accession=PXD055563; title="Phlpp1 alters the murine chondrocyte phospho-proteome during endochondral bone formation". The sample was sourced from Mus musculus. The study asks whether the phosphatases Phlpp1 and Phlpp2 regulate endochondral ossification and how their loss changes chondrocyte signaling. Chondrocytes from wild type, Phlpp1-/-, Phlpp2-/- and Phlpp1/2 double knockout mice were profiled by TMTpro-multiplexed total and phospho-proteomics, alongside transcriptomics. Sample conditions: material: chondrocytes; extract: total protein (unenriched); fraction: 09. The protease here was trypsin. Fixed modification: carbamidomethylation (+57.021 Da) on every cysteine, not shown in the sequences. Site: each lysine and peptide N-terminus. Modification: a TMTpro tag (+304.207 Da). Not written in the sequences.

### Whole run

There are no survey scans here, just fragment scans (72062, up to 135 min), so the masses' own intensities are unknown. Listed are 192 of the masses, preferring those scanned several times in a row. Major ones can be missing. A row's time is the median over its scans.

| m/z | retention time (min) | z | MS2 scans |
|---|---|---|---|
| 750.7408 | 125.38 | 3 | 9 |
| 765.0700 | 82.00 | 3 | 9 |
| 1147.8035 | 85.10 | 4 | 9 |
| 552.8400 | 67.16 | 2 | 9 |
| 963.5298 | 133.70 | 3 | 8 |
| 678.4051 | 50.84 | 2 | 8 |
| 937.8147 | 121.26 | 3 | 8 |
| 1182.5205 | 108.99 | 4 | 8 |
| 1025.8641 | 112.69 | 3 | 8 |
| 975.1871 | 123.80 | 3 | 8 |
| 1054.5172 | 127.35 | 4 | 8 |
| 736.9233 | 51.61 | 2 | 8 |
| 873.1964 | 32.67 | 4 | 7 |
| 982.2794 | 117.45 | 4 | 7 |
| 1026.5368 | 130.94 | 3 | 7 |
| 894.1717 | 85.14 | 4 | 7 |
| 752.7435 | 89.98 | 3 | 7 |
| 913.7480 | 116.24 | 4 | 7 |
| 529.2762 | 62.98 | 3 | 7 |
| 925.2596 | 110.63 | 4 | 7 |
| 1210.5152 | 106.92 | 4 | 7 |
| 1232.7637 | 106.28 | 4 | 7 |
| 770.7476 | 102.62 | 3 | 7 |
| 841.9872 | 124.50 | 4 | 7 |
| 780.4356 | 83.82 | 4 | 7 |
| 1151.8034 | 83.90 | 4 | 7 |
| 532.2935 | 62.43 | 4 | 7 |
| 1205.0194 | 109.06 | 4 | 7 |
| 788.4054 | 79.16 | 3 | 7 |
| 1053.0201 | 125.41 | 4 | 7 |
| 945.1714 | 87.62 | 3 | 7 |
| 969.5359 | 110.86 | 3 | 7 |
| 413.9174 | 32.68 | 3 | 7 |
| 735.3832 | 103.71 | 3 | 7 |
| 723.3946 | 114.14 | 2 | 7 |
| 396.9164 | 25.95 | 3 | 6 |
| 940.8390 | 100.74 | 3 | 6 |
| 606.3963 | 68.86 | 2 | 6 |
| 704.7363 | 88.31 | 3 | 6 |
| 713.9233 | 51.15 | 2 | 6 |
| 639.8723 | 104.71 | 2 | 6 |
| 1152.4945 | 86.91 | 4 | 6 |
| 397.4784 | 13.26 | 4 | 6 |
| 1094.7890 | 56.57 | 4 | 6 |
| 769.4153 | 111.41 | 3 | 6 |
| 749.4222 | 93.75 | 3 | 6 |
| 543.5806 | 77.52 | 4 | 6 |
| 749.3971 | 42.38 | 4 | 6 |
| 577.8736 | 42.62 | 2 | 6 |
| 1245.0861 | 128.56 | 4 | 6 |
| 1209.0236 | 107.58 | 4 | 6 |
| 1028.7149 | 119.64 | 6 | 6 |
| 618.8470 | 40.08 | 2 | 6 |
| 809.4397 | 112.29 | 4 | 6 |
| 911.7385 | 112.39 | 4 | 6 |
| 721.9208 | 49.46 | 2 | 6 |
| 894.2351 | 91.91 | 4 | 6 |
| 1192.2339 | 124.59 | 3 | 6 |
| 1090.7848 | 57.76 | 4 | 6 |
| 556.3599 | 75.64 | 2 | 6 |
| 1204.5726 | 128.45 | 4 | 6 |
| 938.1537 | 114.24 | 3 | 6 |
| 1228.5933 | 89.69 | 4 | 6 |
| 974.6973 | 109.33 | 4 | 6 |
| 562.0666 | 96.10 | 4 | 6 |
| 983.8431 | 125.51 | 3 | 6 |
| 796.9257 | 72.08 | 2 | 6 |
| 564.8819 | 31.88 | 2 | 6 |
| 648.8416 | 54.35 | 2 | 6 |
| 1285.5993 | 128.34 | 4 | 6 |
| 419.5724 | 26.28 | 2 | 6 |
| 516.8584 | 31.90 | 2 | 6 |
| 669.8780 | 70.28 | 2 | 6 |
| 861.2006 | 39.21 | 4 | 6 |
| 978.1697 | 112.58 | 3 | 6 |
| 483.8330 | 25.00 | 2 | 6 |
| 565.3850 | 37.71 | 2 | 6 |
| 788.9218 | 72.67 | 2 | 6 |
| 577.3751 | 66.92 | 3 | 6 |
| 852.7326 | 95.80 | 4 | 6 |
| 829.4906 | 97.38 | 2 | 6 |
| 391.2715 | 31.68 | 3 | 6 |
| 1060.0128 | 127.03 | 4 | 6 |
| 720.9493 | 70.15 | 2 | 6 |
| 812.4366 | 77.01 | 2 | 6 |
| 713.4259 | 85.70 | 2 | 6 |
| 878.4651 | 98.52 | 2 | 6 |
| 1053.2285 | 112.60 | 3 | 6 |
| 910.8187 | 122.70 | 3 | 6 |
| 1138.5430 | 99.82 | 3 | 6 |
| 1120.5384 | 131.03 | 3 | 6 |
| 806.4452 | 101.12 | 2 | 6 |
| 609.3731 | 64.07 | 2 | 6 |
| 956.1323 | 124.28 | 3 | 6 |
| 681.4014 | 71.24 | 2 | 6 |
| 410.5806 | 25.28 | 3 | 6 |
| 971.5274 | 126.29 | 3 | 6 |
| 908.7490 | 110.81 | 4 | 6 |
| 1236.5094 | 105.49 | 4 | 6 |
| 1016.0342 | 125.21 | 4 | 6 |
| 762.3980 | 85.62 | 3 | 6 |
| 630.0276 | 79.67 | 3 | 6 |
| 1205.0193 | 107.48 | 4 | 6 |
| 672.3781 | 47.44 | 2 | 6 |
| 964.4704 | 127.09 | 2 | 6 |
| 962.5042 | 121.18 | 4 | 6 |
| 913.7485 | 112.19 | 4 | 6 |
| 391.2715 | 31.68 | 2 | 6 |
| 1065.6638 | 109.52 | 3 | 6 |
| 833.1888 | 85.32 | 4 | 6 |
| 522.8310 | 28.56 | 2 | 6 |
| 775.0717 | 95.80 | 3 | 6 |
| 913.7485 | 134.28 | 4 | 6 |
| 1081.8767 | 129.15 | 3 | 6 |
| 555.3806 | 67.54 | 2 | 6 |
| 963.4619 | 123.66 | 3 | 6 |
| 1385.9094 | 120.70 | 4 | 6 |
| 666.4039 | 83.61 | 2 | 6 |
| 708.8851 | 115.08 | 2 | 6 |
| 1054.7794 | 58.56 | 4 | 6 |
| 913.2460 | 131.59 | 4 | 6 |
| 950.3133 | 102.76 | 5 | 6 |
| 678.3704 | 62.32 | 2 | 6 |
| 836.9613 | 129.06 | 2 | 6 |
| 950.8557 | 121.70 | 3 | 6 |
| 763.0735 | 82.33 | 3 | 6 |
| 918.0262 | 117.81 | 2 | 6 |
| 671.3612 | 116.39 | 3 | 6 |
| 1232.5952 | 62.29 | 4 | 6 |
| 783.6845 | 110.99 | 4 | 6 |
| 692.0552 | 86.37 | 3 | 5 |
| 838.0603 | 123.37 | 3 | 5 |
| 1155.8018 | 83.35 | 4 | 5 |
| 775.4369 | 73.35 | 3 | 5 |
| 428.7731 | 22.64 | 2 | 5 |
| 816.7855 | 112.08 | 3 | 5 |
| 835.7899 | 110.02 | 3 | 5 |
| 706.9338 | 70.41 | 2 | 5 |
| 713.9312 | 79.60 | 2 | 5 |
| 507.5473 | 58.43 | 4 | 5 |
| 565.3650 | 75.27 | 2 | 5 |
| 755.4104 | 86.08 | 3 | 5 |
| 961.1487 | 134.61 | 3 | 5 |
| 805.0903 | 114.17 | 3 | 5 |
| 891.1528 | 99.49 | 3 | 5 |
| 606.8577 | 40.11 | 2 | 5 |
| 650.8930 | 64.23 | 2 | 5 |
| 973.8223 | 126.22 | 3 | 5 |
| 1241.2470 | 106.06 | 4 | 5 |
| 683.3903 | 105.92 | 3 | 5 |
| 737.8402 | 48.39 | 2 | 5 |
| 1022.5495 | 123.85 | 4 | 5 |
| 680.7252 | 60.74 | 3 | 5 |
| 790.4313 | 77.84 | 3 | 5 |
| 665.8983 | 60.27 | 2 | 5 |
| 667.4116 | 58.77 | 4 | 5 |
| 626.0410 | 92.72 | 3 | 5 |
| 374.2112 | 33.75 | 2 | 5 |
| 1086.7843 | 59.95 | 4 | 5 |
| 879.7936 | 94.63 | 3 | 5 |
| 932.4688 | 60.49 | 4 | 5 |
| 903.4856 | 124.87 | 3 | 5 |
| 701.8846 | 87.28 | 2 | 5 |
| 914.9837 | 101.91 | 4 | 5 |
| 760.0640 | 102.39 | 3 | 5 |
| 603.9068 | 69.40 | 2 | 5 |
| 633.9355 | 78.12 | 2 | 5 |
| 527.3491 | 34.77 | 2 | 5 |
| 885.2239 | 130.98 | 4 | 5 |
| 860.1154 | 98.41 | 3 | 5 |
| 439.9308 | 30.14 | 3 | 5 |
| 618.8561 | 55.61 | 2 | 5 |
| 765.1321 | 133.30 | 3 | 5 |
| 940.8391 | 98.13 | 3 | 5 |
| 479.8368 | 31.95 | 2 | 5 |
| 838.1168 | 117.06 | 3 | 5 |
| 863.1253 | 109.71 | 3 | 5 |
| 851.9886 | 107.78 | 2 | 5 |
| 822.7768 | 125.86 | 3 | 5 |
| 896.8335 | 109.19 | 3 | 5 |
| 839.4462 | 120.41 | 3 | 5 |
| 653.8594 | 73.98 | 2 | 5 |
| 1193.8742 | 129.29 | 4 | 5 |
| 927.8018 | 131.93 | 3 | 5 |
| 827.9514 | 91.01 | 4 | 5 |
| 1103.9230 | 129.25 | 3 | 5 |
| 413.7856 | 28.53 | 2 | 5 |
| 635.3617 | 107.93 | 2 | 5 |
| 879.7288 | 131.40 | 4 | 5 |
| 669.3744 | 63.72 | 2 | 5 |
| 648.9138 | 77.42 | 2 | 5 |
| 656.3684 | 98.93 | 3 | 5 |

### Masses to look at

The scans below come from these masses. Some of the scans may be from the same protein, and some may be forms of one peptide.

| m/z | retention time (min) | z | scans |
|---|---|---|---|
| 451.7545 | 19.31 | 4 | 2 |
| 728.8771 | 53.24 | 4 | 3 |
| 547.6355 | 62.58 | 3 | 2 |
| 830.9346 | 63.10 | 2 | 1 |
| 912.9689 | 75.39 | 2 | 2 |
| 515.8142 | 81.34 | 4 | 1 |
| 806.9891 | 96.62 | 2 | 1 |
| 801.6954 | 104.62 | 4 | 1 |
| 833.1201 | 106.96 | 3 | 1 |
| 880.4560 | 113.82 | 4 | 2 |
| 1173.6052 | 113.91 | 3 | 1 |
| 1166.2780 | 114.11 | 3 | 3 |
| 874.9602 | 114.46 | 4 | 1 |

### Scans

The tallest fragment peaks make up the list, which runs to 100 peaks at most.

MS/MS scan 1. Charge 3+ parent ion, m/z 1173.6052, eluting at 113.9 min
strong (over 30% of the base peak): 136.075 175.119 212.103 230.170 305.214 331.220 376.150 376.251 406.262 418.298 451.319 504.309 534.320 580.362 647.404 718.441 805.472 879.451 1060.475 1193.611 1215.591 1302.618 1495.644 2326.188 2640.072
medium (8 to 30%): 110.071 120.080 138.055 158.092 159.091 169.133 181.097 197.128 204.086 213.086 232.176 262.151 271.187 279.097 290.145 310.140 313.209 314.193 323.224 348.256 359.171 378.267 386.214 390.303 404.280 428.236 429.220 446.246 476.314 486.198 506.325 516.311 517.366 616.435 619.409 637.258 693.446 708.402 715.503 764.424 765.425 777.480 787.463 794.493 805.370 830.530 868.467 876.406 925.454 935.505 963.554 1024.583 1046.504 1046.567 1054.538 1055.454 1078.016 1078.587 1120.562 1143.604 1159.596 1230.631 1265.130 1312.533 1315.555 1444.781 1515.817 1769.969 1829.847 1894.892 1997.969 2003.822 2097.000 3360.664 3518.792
Putative IDs:
  TQLASWSDPTEETGPVAGILDTETLEK and a sodium ion in place of a proton (+21.982 Da), position not fixed by the fragments - probable, 90%
Source protein: Plectin (Plec, Q9QXS1)
Peak labels: 159.091 [imm(W)], 305.214 [intact tag], 378.267 [a1], 406.262 [b1], 451.319 [y1], 486.198 [internal WSDP], 506.325 [a2], 516.311 [b2-18], 534.320 [b2], 580.362 [y2], 619.409 [a3], 647.404 [b3], 693.446 [y3], 718.441 [b4], 777.480 [a5], 787.463 [b5-18], 794.493 [y4], 805.472 [b5], 1024.583 [y6], 1078.587 [b7], 1193.611 [b8], 1829.847 [b14], 2097.000 [b17], 2326.188 [y19], 3518.792 [p]

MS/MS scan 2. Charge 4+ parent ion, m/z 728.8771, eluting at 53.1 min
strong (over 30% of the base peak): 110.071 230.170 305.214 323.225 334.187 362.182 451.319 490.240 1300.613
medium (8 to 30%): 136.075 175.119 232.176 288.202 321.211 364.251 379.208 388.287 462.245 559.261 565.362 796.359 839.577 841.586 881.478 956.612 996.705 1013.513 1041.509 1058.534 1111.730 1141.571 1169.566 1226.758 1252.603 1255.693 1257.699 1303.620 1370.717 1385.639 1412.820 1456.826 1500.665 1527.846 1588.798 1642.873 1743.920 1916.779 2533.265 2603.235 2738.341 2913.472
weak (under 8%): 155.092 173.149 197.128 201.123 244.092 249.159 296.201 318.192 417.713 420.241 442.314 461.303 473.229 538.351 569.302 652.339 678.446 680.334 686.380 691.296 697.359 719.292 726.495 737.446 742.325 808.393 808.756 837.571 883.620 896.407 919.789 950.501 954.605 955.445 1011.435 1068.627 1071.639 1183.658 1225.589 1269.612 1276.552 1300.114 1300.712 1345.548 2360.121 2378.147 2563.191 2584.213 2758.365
Putative IDs:
  QLHQSCQ(-nh3)TDDGEDDLKK - outside chance, 30%
  Q(-nh3)LHQSCQTDDGEDDLKK - outside chance, 20%
  QLHQ(-nh3)SCQTDDGEDDLKK - outside chance, 20%
Source protein: COP9 signalosome complex subunit 2 (Cops2, P61202), if the peptide is right
Peak labels, assuming the first: 110.071 [imm(H)], 305.214 [intact tag], 379.208 [internal LHQ], 442.314 [y2^2], 451.319 [y1], 742.325 [b10-17^2], 881.478 [b5-17], 883.620 [y2], 996.705 [y3], 1041.509 [b6-17], 1058.534 [b6], 1111.730 [y4], 1141.571 [a7], 1169.566 [b7], 1226.758 [y5], 1252.603 [b8-18], 1385.639 [b9], 1412.820 [y7], 1500.665 [b10], 1527.846 [y8], 1642.873 [y9], 1743.920 [y10], 1916.779 [b14]

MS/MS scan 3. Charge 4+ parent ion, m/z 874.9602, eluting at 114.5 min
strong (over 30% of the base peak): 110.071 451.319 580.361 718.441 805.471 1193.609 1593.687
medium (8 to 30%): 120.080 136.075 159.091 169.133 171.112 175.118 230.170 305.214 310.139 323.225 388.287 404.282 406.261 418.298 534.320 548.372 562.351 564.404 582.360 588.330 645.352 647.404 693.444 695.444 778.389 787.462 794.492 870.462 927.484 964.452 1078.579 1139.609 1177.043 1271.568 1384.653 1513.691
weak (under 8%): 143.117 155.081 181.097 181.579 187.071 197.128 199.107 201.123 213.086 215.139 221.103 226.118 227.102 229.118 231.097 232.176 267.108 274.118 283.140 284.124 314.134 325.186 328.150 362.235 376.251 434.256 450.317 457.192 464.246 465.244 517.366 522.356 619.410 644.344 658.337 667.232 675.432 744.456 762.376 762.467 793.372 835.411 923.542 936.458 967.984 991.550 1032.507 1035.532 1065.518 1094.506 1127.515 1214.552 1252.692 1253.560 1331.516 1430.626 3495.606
Compared with scan 1, the neutral mass is about 21.98 Da lighter. The peaks in common include that scan's b4, b5, b7, b8, y1, y2, y3 and y4.
Putative IDs:
  TQLASWSDPTEETGPVAGILDTETLEK - secure, 99%
Source protein: Plectin (Plec, Q9QXS1)
Peak labels: 159.091 [imm(W)], 305.214 [intact tag], 310.139 [internal PTE-18], 314.134 [internal DPT], 325.186 [internal GPVA], 328.150 [internal PTE], 406.261 [b1], 451.319 [y1], 457.192 [internal PTEE], 534.320 [b2], 562.351 [y2-18], 580.361 [y2], 619.410 [a3], 647.404 [b3], 675.432 [y3-18], 693.444 [y3], 718.441 [b4], 787.462 [b5-18], 794.492 [y4], 805.471 [b5], 870.462 [p-18^4], 923.542 [y5], 991.550 [b6], 1078.579 [b7], 1139.609 [y7], 1193.609 [b8], 1252.692 [y8]

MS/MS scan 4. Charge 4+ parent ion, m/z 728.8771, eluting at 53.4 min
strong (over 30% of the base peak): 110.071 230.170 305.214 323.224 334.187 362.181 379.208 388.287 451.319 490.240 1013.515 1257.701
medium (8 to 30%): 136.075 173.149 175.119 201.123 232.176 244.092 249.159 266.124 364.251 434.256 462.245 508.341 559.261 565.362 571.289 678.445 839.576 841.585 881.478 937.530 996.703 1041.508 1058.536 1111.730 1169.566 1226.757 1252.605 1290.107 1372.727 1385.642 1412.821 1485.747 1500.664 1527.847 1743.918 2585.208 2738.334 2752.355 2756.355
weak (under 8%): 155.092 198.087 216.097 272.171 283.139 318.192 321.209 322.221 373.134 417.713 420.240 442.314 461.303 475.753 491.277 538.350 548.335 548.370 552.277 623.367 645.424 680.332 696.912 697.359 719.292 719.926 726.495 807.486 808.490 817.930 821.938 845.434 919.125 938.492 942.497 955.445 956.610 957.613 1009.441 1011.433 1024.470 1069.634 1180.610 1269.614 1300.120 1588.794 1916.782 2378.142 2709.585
Putative IDs:
  QLHQSCQ(-nh3)TDDGEDDLKK - outside chance, 30%
  Q(-nh3)LHQSCQTDDGEDDLKK - outside chance, 20%
  QLHQ(-nh3)SCQTDDGEDDLKK - outside chance, 20%
Source protein: COP9 signalosome complex subunit 2 (Cops2, P61202), if the peptide is right
Peak labels, assuming the first: 110.071 [imm(H)], 305.214 [intact tag], 379.208 [internal LHQ], 442.314 [y2^2], 451.319 [y1], 821.938 [y9^2], 881.478 [b5-17], 996.703 [y3], 1041.508 [b6-17], 1058.536 [b6], 1111.730 [y4], 1169.566 [b7], 1226.757 [y5], 1252.605 [b8-18], 1385.642 [b9], 1412.821 [y7], 1500.664 [b10], 1527.847 [y8], 1743.918 [y10], 1916.782 [b14]

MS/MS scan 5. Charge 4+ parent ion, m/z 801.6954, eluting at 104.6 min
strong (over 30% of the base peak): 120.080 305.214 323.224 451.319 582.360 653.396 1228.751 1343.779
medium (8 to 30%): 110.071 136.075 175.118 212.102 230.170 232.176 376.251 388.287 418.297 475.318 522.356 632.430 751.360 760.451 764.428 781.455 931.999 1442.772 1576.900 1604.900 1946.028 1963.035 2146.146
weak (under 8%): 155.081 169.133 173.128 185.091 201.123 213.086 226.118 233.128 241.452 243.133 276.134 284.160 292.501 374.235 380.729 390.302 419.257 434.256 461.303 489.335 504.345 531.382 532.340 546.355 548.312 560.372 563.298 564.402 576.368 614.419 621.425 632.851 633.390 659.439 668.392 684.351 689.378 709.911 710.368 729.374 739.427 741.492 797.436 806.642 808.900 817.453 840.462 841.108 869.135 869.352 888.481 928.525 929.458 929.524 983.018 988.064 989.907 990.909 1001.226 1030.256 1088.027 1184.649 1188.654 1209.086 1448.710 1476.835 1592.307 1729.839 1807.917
Putative IDs:
  AVTGYKDPYSGNTISLFQAMK - secure, 99%
Source protein: Plectin (Plec, Q9QXS1)
Peak labels: 120.080 [imm(F)], 136.075 [imm(Y)], 173.128 [internal VT-28], 185.091 [internal DP-28], 201.123 [internal VT], 213.086 [internal DP], 276.134 [internal FQ], 305.214 [intact tag], 376.251 [b1], 451.319 [y1], 475.318 [b2], 576.368 [b3], 582.360 [y2], 633.390 [b4], 653.396 [y3], 764.428 [y4-17], 781.455 [y4], 797.436 [p-17^4], 928.525 [y5], 1228.751 [b6], 1343.779 [b7], 1946.028 [b13-17], 1963.035 [b13], 2146.146 [b15-17]

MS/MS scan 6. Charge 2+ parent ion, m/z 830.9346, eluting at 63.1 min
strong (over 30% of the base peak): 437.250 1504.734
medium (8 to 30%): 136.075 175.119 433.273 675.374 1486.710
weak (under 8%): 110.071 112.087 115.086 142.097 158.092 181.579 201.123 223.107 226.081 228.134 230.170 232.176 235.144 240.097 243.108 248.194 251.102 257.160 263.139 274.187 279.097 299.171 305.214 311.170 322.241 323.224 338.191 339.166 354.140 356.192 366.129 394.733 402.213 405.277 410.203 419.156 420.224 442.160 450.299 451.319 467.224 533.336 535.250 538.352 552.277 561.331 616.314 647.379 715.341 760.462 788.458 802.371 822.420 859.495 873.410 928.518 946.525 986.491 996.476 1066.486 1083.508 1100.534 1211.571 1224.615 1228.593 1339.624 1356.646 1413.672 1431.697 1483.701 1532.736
Putative IDs:
  QQNLASYDYVR - secure, 99%
Source protein: Plectin (Plec, Q9QXS1)
Peak labels: 112.087 [imm(R-17)], 136.075 [imm(Y)], 158.092 [y1-17], 175.119 [y1], 223.107 [internal SY-28], 228.134 [internal NL], 235.144 [internal YV-28], 243.108 [internal QN], 251.102 [internal SY], 257.160 [y2-17], 263.139 [internal YV], 274.187 [y2], 279.097 [internal YD], 299.171 [internal NLA], 305.214 [intact tag], 356.192 [internal QNL], 366.129 [internal SYD], 405.277 [a1], 420.224 [y3-17], 433.273 [b1], 437.250 [y3], 442.160 [internal YDY], 533.336 [a2], 535.250 [y4-17], 552.277 [y4], 561.331 [b2], 647.379 [a3], 675.374 [b3], 715.341 [y5], 760.462 [a4], 788.458 [b4], 802.371 [y6], 822.420 [p-17^2], 859.495 [b5], 873.410 [y7], 928.518 [b6-18], 946.525 [b6], 986.491 [y8], 1083.508 [y9-17], 1100.534 [y9], 1211.571 [y10-17], 1224.615 [b8], 1228.593 [y10]

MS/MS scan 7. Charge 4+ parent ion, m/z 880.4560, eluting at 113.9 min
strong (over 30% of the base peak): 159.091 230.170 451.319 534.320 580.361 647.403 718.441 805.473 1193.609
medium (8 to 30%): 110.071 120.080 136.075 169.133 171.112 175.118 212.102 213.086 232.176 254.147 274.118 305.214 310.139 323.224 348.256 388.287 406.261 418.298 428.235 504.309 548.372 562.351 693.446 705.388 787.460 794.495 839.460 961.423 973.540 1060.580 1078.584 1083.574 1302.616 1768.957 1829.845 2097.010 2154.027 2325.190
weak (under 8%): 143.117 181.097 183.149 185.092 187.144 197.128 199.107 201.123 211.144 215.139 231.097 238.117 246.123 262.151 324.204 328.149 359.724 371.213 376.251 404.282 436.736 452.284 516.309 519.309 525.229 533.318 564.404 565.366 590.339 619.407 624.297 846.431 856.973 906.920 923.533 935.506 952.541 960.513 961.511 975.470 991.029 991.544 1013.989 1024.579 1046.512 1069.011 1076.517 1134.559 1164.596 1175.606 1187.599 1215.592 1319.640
Putative IDs: unassigned

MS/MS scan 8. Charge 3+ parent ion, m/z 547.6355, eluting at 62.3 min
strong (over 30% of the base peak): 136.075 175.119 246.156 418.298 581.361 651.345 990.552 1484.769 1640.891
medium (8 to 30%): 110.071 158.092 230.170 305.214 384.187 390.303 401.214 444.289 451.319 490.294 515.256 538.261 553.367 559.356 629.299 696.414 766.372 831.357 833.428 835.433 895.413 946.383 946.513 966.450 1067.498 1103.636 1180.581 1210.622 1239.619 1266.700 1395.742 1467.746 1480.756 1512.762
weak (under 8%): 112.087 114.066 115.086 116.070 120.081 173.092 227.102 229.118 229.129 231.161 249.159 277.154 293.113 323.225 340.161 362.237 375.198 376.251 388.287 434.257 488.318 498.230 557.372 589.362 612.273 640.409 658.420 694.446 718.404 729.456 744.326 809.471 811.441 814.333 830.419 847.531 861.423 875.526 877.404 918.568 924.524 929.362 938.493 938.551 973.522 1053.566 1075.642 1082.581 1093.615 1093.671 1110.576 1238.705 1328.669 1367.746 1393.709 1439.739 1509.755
Putative IDs:
  RLTAEDLYEAR - secure, 99%
Source protein: Plectin (Plec, Q9QXS1)
Peak labels: 112.087 [imm(R-17)], 136.075 [imm(Y)], 158.092 [y1-17], 175.119 [y1], 229.129 [y2-17], 231.161 [b1^2], 246.156 [y2], 305.214 [intact tag], 375.198 [y3], 538.261 [y4], 557.372 [b2-17], 651.345 [y5], 658.420 [b3-17], 729.456 [b4-17], 766.372 [y6], 847.531 [a5], 875.526 [b5], 877.404 [y7-18], 895.413 [y7], 966.450 [y8], 973.522 [b6-17], 990.552 [b6], 1067.498 [y9], 1075.642 [a7], 1103.636 [b7], 1180.581 [y10], 1238.705 [a8], 1266.700 [b8], 1367.746 [a9], 1395.742 [b9], 1640.891 [p]

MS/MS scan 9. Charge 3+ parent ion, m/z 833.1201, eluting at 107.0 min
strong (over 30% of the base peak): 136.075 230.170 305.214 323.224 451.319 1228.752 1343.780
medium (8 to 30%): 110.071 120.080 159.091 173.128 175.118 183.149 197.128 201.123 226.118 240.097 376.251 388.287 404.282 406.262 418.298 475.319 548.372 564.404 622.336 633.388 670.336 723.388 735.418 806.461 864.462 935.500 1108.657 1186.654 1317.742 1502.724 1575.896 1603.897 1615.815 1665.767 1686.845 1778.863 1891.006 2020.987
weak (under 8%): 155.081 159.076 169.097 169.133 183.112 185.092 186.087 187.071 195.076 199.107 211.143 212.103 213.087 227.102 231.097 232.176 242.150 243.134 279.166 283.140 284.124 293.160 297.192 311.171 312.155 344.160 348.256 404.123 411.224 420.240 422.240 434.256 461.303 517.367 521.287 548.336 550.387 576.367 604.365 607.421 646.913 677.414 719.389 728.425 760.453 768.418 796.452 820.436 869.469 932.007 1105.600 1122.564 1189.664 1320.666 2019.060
Putative IDs:
  AVTGYKDPYTGEQISLF - secure, 99%
Source protein: Plectin (Plec, Q9QXS1)
Peak labels: 120.080 [imm(F)], 136.075 [imm(Y)], 279.166 [y2], 305.214 [intact tag], 348.256 [a1], 376.251 [b1], 475.319 [b2], 548.372 [a3], 576.367 [b3], 633.388 [b4], 768.418 [internal GYKD], 796.452 [b5], 1228.752 [b6], 1343.780 [b7], 1575.896 [a9], 1603.897 [b9], 1891.006 [b12], 2019.060 [b13]

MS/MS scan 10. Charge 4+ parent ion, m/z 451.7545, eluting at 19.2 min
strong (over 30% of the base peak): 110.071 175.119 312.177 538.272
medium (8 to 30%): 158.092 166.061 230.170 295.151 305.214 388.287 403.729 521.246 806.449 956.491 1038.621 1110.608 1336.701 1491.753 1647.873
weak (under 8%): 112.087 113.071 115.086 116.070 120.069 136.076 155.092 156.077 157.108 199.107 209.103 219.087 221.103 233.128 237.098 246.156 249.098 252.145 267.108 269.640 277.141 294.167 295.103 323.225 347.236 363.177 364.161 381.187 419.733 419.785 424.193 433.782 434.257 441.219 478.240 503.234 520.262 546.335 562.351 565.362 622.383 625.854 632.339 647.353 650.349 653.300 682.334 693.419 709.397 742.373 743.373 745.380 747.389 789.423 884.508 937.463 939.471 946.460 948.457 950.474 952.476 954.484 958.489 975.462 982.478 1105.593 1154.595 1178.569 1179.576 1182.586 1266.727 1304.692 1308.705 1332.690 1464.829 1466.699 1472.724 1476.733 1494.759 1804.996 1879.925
Putative IDs:
  EKERDPEHR - secure, 99%
Source protein: Vitamin K epoxide reductase complex subunit 1-like protein 1 (Vkorc1l1, Q6TEK5)
Peak labels: 110.071 [imm(H)], 112.087 [imm(R-17)], 157.108 [y1-18], 158.092 [y1-17], 175.119 [y1], 249.098 [internal EH-18], 267.108 [internal EH], 269.640 [y4^2], 294.167 [y2-18], 295.151 [y2-17], 305.214 [intact tag], 312.177 [y2], 364.161 [internal PEH], 424.193 [y3-17], 433.782 [b2^2], 434.257 [b1], 441.219 [y3], 520.262 [y4-18], 521.246 [y4-17], 538.272 [y4], 562.351 [internal KE], 653.300 [y5], 1266.727 [b5]

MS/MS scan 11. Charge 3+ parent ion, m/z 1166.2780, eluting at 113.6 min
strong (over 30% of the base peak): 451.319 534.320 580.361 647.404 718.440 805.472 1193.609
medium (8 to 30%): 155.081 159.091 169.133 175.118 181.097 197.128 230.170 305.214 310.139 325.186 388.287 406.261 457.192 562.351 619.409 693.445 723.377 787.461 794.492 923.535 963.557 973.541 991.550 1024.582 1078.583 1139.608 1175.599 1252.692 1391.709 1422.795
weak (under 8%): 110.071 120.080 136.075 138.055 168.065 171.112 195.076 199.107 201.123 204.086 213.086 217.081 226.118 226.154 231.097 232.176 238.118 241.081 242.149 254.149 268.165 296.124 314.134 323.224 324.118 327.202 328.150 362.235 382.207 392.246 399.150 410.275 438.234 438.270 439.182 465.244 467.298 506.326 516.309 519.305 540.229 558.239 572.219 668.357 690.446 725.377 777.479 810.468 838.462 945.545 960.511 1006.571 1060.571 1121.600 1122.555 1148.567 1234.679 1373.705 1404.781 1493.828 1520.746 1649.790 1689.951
The same neutral mass as scan 3, in a different charge state. Recurring here: that scan's b8, y1, y2, y3, y4, y5, y7 and y8.
Putative IDs:
  TQLASWSDPTEETGPVAGILDTETLEK - secure, 99%
Source protein: Plectin (Plec, Q9QXS1)
Peak labels: 155.081 [internal GP], 159.091 [imm(W)], 169.133 [internal PV-28], 171.112 [internal VA], 181.097 [internal PT-18], 197.128 [internal PV], 199.107 [internal PT], 213.086 [internal DP], 217.081 [internal DT], 231.097 [internal TE], 242.149 [internal QL], 254.149 [internal GPV], 268.165 [internal PVA], 296.124 [internal DPT-18], 305.214 [intact tag], 310.139 [internal PTE-18], 314.134 [internal DPT], 325.186 [internal GPVA], 328.150 [internal PTE], 406.261 [b1], 438.270 [internal PVAGI], 451.319 [y1], 457.192 [internal PTEE], 506.326 [a2], 516.309 [b2-18], 534.320 [b2], 558.239 [internal PTEET], 562.351 [y2-18], 580.361 [y2], 619.409 [a3], 647.404 [b3], 690.446 [a4], 693.445 [y3], 718.440 [b4], 777.479 [a5], 787.461 [b5-18], 794.492 [y4], 805.472 [b5], 923.535 [y5], 963.557 [a6], 973.541 [b6-18], 991.550 [b6], 1006.571 [y6-18], 1024.582 [y6], 1060.571 [b7-18], 1078.583 [b7], 1121.600 [y7-18], 1139.608 [y7], 1175.599 [b8-18], 1193.609 [b8], 1234.679 [y8-18], 1252.692 [y8], 1373.705 [b10-18], 1391.709 [b10], 1404.781 [y10-18], 1422.795 [y10], 1493.828 [y11], 1520.746 [b11], 1649.790 [b12], 1689.951 [y13]

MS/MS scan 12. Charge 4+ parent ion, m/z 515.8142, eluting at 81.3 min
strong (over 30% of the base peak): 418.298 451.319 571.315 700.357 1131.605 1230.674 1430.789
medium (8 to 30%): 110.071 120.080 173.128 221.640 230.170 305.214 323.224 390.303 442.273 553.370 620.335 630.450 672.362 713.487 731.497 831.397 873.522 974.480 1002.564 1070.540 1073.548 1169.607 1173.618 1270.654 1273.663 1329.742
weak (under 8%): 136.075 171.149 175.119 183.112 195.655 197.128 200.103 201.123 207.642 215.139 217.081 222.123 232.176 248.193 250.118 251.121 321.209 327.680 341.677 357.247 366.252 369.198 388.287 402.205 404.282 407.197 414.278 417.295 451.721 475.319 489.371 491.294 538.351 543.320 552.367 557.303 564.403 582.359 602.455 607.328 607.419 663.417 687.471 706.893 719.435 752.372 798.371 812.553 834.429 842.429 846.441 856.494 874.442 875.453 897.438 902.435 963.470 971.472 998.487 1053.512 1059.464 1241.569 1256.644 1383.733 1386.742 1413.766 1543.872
Putative IDs:
  IVITVVEEHERK - secure, 99%
Source protein: Plectin (Plec, Q9QXS1)
Peak labels: 110.071 [imm(H)], 173.128 [internal TV-28], 183.112 [internal TV-18], 197.128 [internal IT-18], 201.123 [internal TV], 215.139 [internal IT], 305.214 [intact tag], 390.303 [a1], 418.298 [b1], 451.319 [y1], 489.371 [a2], 557.303 [y6-18^2], 602.455 [a3], 607.328 [y7-17^2], 607.419 [y2], 630.450 [b3], 706.893 [y9-18^2], 713.487 [b4-18], 719.435 [y3-17], 731.497 [b4], 812.553 [b5-18], 856.494 [y4-17], 873.522 [y4], 1002.564 [y5], 1131.605 [y6], 1230.674 [y7], 1329.742 [y8], 1413.766 [y9-17], 1430.789 [y9], 1543.872 [y10]

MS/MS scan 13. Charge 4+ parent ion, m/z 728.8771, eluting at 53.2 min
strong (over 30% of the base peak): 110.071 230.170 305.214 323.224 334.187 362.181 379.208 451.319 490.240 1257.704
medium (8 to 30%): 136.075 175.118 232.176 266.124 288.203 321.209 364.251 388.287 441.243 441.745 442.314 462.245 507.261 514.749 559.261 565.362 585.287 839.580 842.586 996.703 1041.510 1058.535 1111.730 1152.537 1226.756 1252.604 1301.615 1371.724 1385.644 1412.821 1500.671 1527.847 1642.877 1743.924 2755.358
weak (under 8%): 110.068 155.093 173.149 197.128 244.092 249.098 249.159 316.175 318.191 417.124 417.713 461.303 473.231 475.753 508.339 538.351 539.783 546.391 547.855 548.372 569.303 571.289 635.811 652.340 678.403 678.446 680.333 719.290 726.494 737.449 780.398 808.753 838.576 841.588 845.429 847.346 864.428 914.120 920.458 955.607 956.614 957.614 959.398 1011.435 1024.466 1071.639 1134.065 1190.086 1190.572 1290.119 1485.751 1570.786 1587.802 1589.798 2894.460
Putative IDs:
  Q(-nh3)LHQSCQTDDGEDDLKK - outside chance, 30%
  QLHQ(-nh3)SCQTDDGEDDLKK - outside chance, 30%
  QLHQSCQ(-nh3)TDDGEDDLKK - outside chance, 10%
Source protein: COP9 signalosome complex subunit 2 (Cops2, P61202), if the peptide is right
Peak labels, assuming the first: 110.071 [imm(H)], 305.214 [intact tag], 379.208 [internal LHQ], 417.124 [internal DDGE], 441.243 [b5^2], 441.745 [b5^2 13C], 442.314 [y2^2], 451.319 [y1], 547.855 [y4-17^2], 585.287 [b7^2], 635.811 [b8^2], 678.403 [y6^2], 996.703 [y3], 1041.510 [b6], 1111.730 [y4], 1152.537 [b7-17], 1226.756 [y5], 1252.604 [b8-18], 1385.644 [b9], 1412.821 [y7], 1500.671 [b10], 1527.847 [y8], 1642.877 [y9], 1743.924 [y10]

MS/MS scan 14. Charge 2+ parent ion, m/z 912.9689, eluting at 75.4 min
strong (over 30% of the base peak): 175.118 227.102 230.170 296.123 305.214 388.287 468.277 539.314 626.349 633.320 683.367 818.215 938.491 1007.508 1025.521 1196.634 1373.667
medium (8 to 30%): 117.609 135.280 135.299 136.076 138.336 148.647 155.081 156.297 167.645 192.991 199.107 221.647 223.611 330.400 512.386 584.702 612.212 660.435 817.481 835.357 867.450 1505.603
Putative IDs:
  YASGPSASLGGPESAVA - probable, 85%
Source protein: Plectin (Plec, Q9QXS1)
Peak labels: 136.076 [imm(Y)], 305.214 [intact tag], 468.277 [b1], 539.314 [b2], 626.349 [b3], 683.367 [b4], 867.450 [b6], 938.491 [b7], 1007.508 [b8-18], 1025.521 [b8]

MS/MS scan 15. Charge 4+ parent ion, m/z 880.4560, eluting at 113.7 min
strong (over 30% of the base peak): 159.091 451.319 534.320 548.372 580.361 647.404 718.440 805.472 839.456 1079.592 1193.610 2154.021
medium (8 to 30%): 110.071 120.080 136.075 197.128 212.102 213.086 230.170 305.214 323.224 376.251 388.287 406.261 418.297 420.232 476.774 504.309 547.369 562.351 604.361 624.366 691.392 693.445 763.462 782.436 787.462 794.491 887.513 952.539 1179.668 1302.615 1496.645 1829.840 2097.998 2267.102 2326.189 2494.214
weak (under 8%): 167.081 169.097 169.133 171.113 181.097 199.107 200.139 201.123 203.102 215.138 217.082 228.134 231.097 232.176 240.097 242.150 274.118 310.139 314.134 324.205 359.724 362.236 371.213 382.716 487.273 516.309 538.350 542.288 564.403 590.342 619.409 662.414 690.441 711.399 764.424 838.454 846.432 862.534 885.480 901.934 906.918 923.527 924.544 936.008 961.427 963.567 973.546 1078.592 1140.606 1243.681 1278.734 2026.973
Same neutral mass as scan 1, at another charge and at about the same time. Recurring here: scan 1's b7, b8, b14, y1, y2, y3, y4 and y19.
Putative IDs:
  TQLASWSDPTEETGPVAGILDTETLEK with a sodium ion in place of a proton (+21.982 Da); the site is not settled - probable, 90%
Source protein: Plectin (Plec, Q9QXS1)
Peak labels: 159.091 [imm(W)], 169.133 [internal PV-28], 171.113 [internal VA], 181.097 [internal PT-18], 197.128 [internal PV], 199.107 [internal PT], 203.102 [internal ET-28], 213.086 [internal DP], 215.138 [internal TL], 217.082 [internal DT], 228.134 [internal VAG], 231.097 [internal ET], 242.150 [internal QL], 274.118 [internal SW], 305.214 [intact tag], 314.134 [internal DPT], 406.261 [b1], 451.319 [y1], 516.309 [b2-18], 534.320 [b2], 562.351 [y2-18], 580.361 [y2], 619.409 [a3], 647.404 [b3], 690.441 [a4], 693.445 [y3], 718.440 [b4], 787.462 [b5-18], 794.491 [y4], 805.472 [b5], 923.527 [y5], 973.546 [b6-18], 1078.592 [b7], 1193.610 [b8], 1829.840 [b14], 2154.021 [b18], 2267.102 [b19], 2326.189 [y19]

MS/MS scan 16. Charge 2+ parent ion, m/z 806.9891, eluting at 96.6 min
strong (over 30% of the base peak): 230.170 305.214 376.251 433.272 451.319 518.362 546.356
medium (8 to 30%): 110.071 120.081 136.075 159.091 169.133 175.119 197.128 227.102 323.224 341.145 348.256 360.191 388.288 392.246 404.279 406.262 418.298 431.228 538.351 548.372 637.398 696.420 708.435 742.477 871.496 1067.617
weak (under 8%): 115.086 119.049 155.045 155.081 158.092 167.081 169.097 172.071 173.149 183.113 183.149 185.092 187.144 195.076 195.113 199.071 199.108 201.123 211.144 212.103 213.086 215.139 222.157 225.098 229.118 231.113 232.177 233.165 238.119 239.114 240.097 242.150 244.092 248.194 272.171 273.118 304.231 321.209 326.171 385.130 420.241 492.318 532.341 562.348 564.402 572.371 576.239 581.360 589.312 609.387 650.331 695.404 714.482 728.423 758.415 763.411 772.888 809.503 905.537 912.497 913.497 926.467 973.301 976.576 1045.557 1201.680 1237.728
Putative IDs: not identified

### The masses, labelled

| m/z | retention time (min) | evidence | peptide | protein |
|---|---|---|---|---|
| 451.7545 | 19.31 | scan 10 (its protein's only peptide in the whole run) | EKERDPEHR | Vkorc1l1 (rests on one peptide) |
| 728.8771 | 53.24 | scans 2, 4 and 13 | QLHQSCQ(-nh3)TDDGEDDLKK (only a guess) | Cops2, if the peptide is right |
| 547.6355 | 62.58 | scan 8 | RLTAEDLYEAR | Plec |
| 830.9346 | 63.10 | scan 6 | QQNLASYDYVR | Plec |
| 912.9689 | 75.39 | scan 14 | YASGPSASLGGPESAVA | Plec |
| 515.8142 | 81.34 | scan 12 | IVITVVEEHERK | Plec |
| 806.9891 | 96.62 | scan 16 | no label | - |
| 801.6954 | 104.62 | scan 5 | AVTGYKDPYSGNTISLFQAMK | Plec |
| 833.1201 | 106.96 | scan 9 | AVTGYKDPYTGEQISLF | Plec |
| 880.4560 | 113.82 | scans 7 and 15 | TQLASWSDPTEETGPVAGILDTETLEK + a sodium ion in place of a proton (+21.982 Da) (site open) | Plec |
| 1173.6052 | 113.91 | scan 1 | TQLASWSDPTEETGPVAGILDTETLEK with a sodium ion in place of a proton (+21.982 Da); the site is not settled | Plec |
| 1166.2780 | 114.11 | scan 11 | TQLASWSDPTEETGPVAGILDTETLEK | Plec |
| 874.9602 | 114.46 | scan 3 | TQLASWSDPTEETGPVAGILDTETLEK | Plec |

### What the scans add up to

- Scans 1, 3, 5, 6, 8, 9, 11, 12, 14 and 15: 7 peptides of Plectin (Plec, Q9QXS1). These scans cover residues 2917-2933, 3102-3113, 3576-3596, 3778-3788, 3790-3800, 4409-4435 and 4675-4691 of its 4691 residues.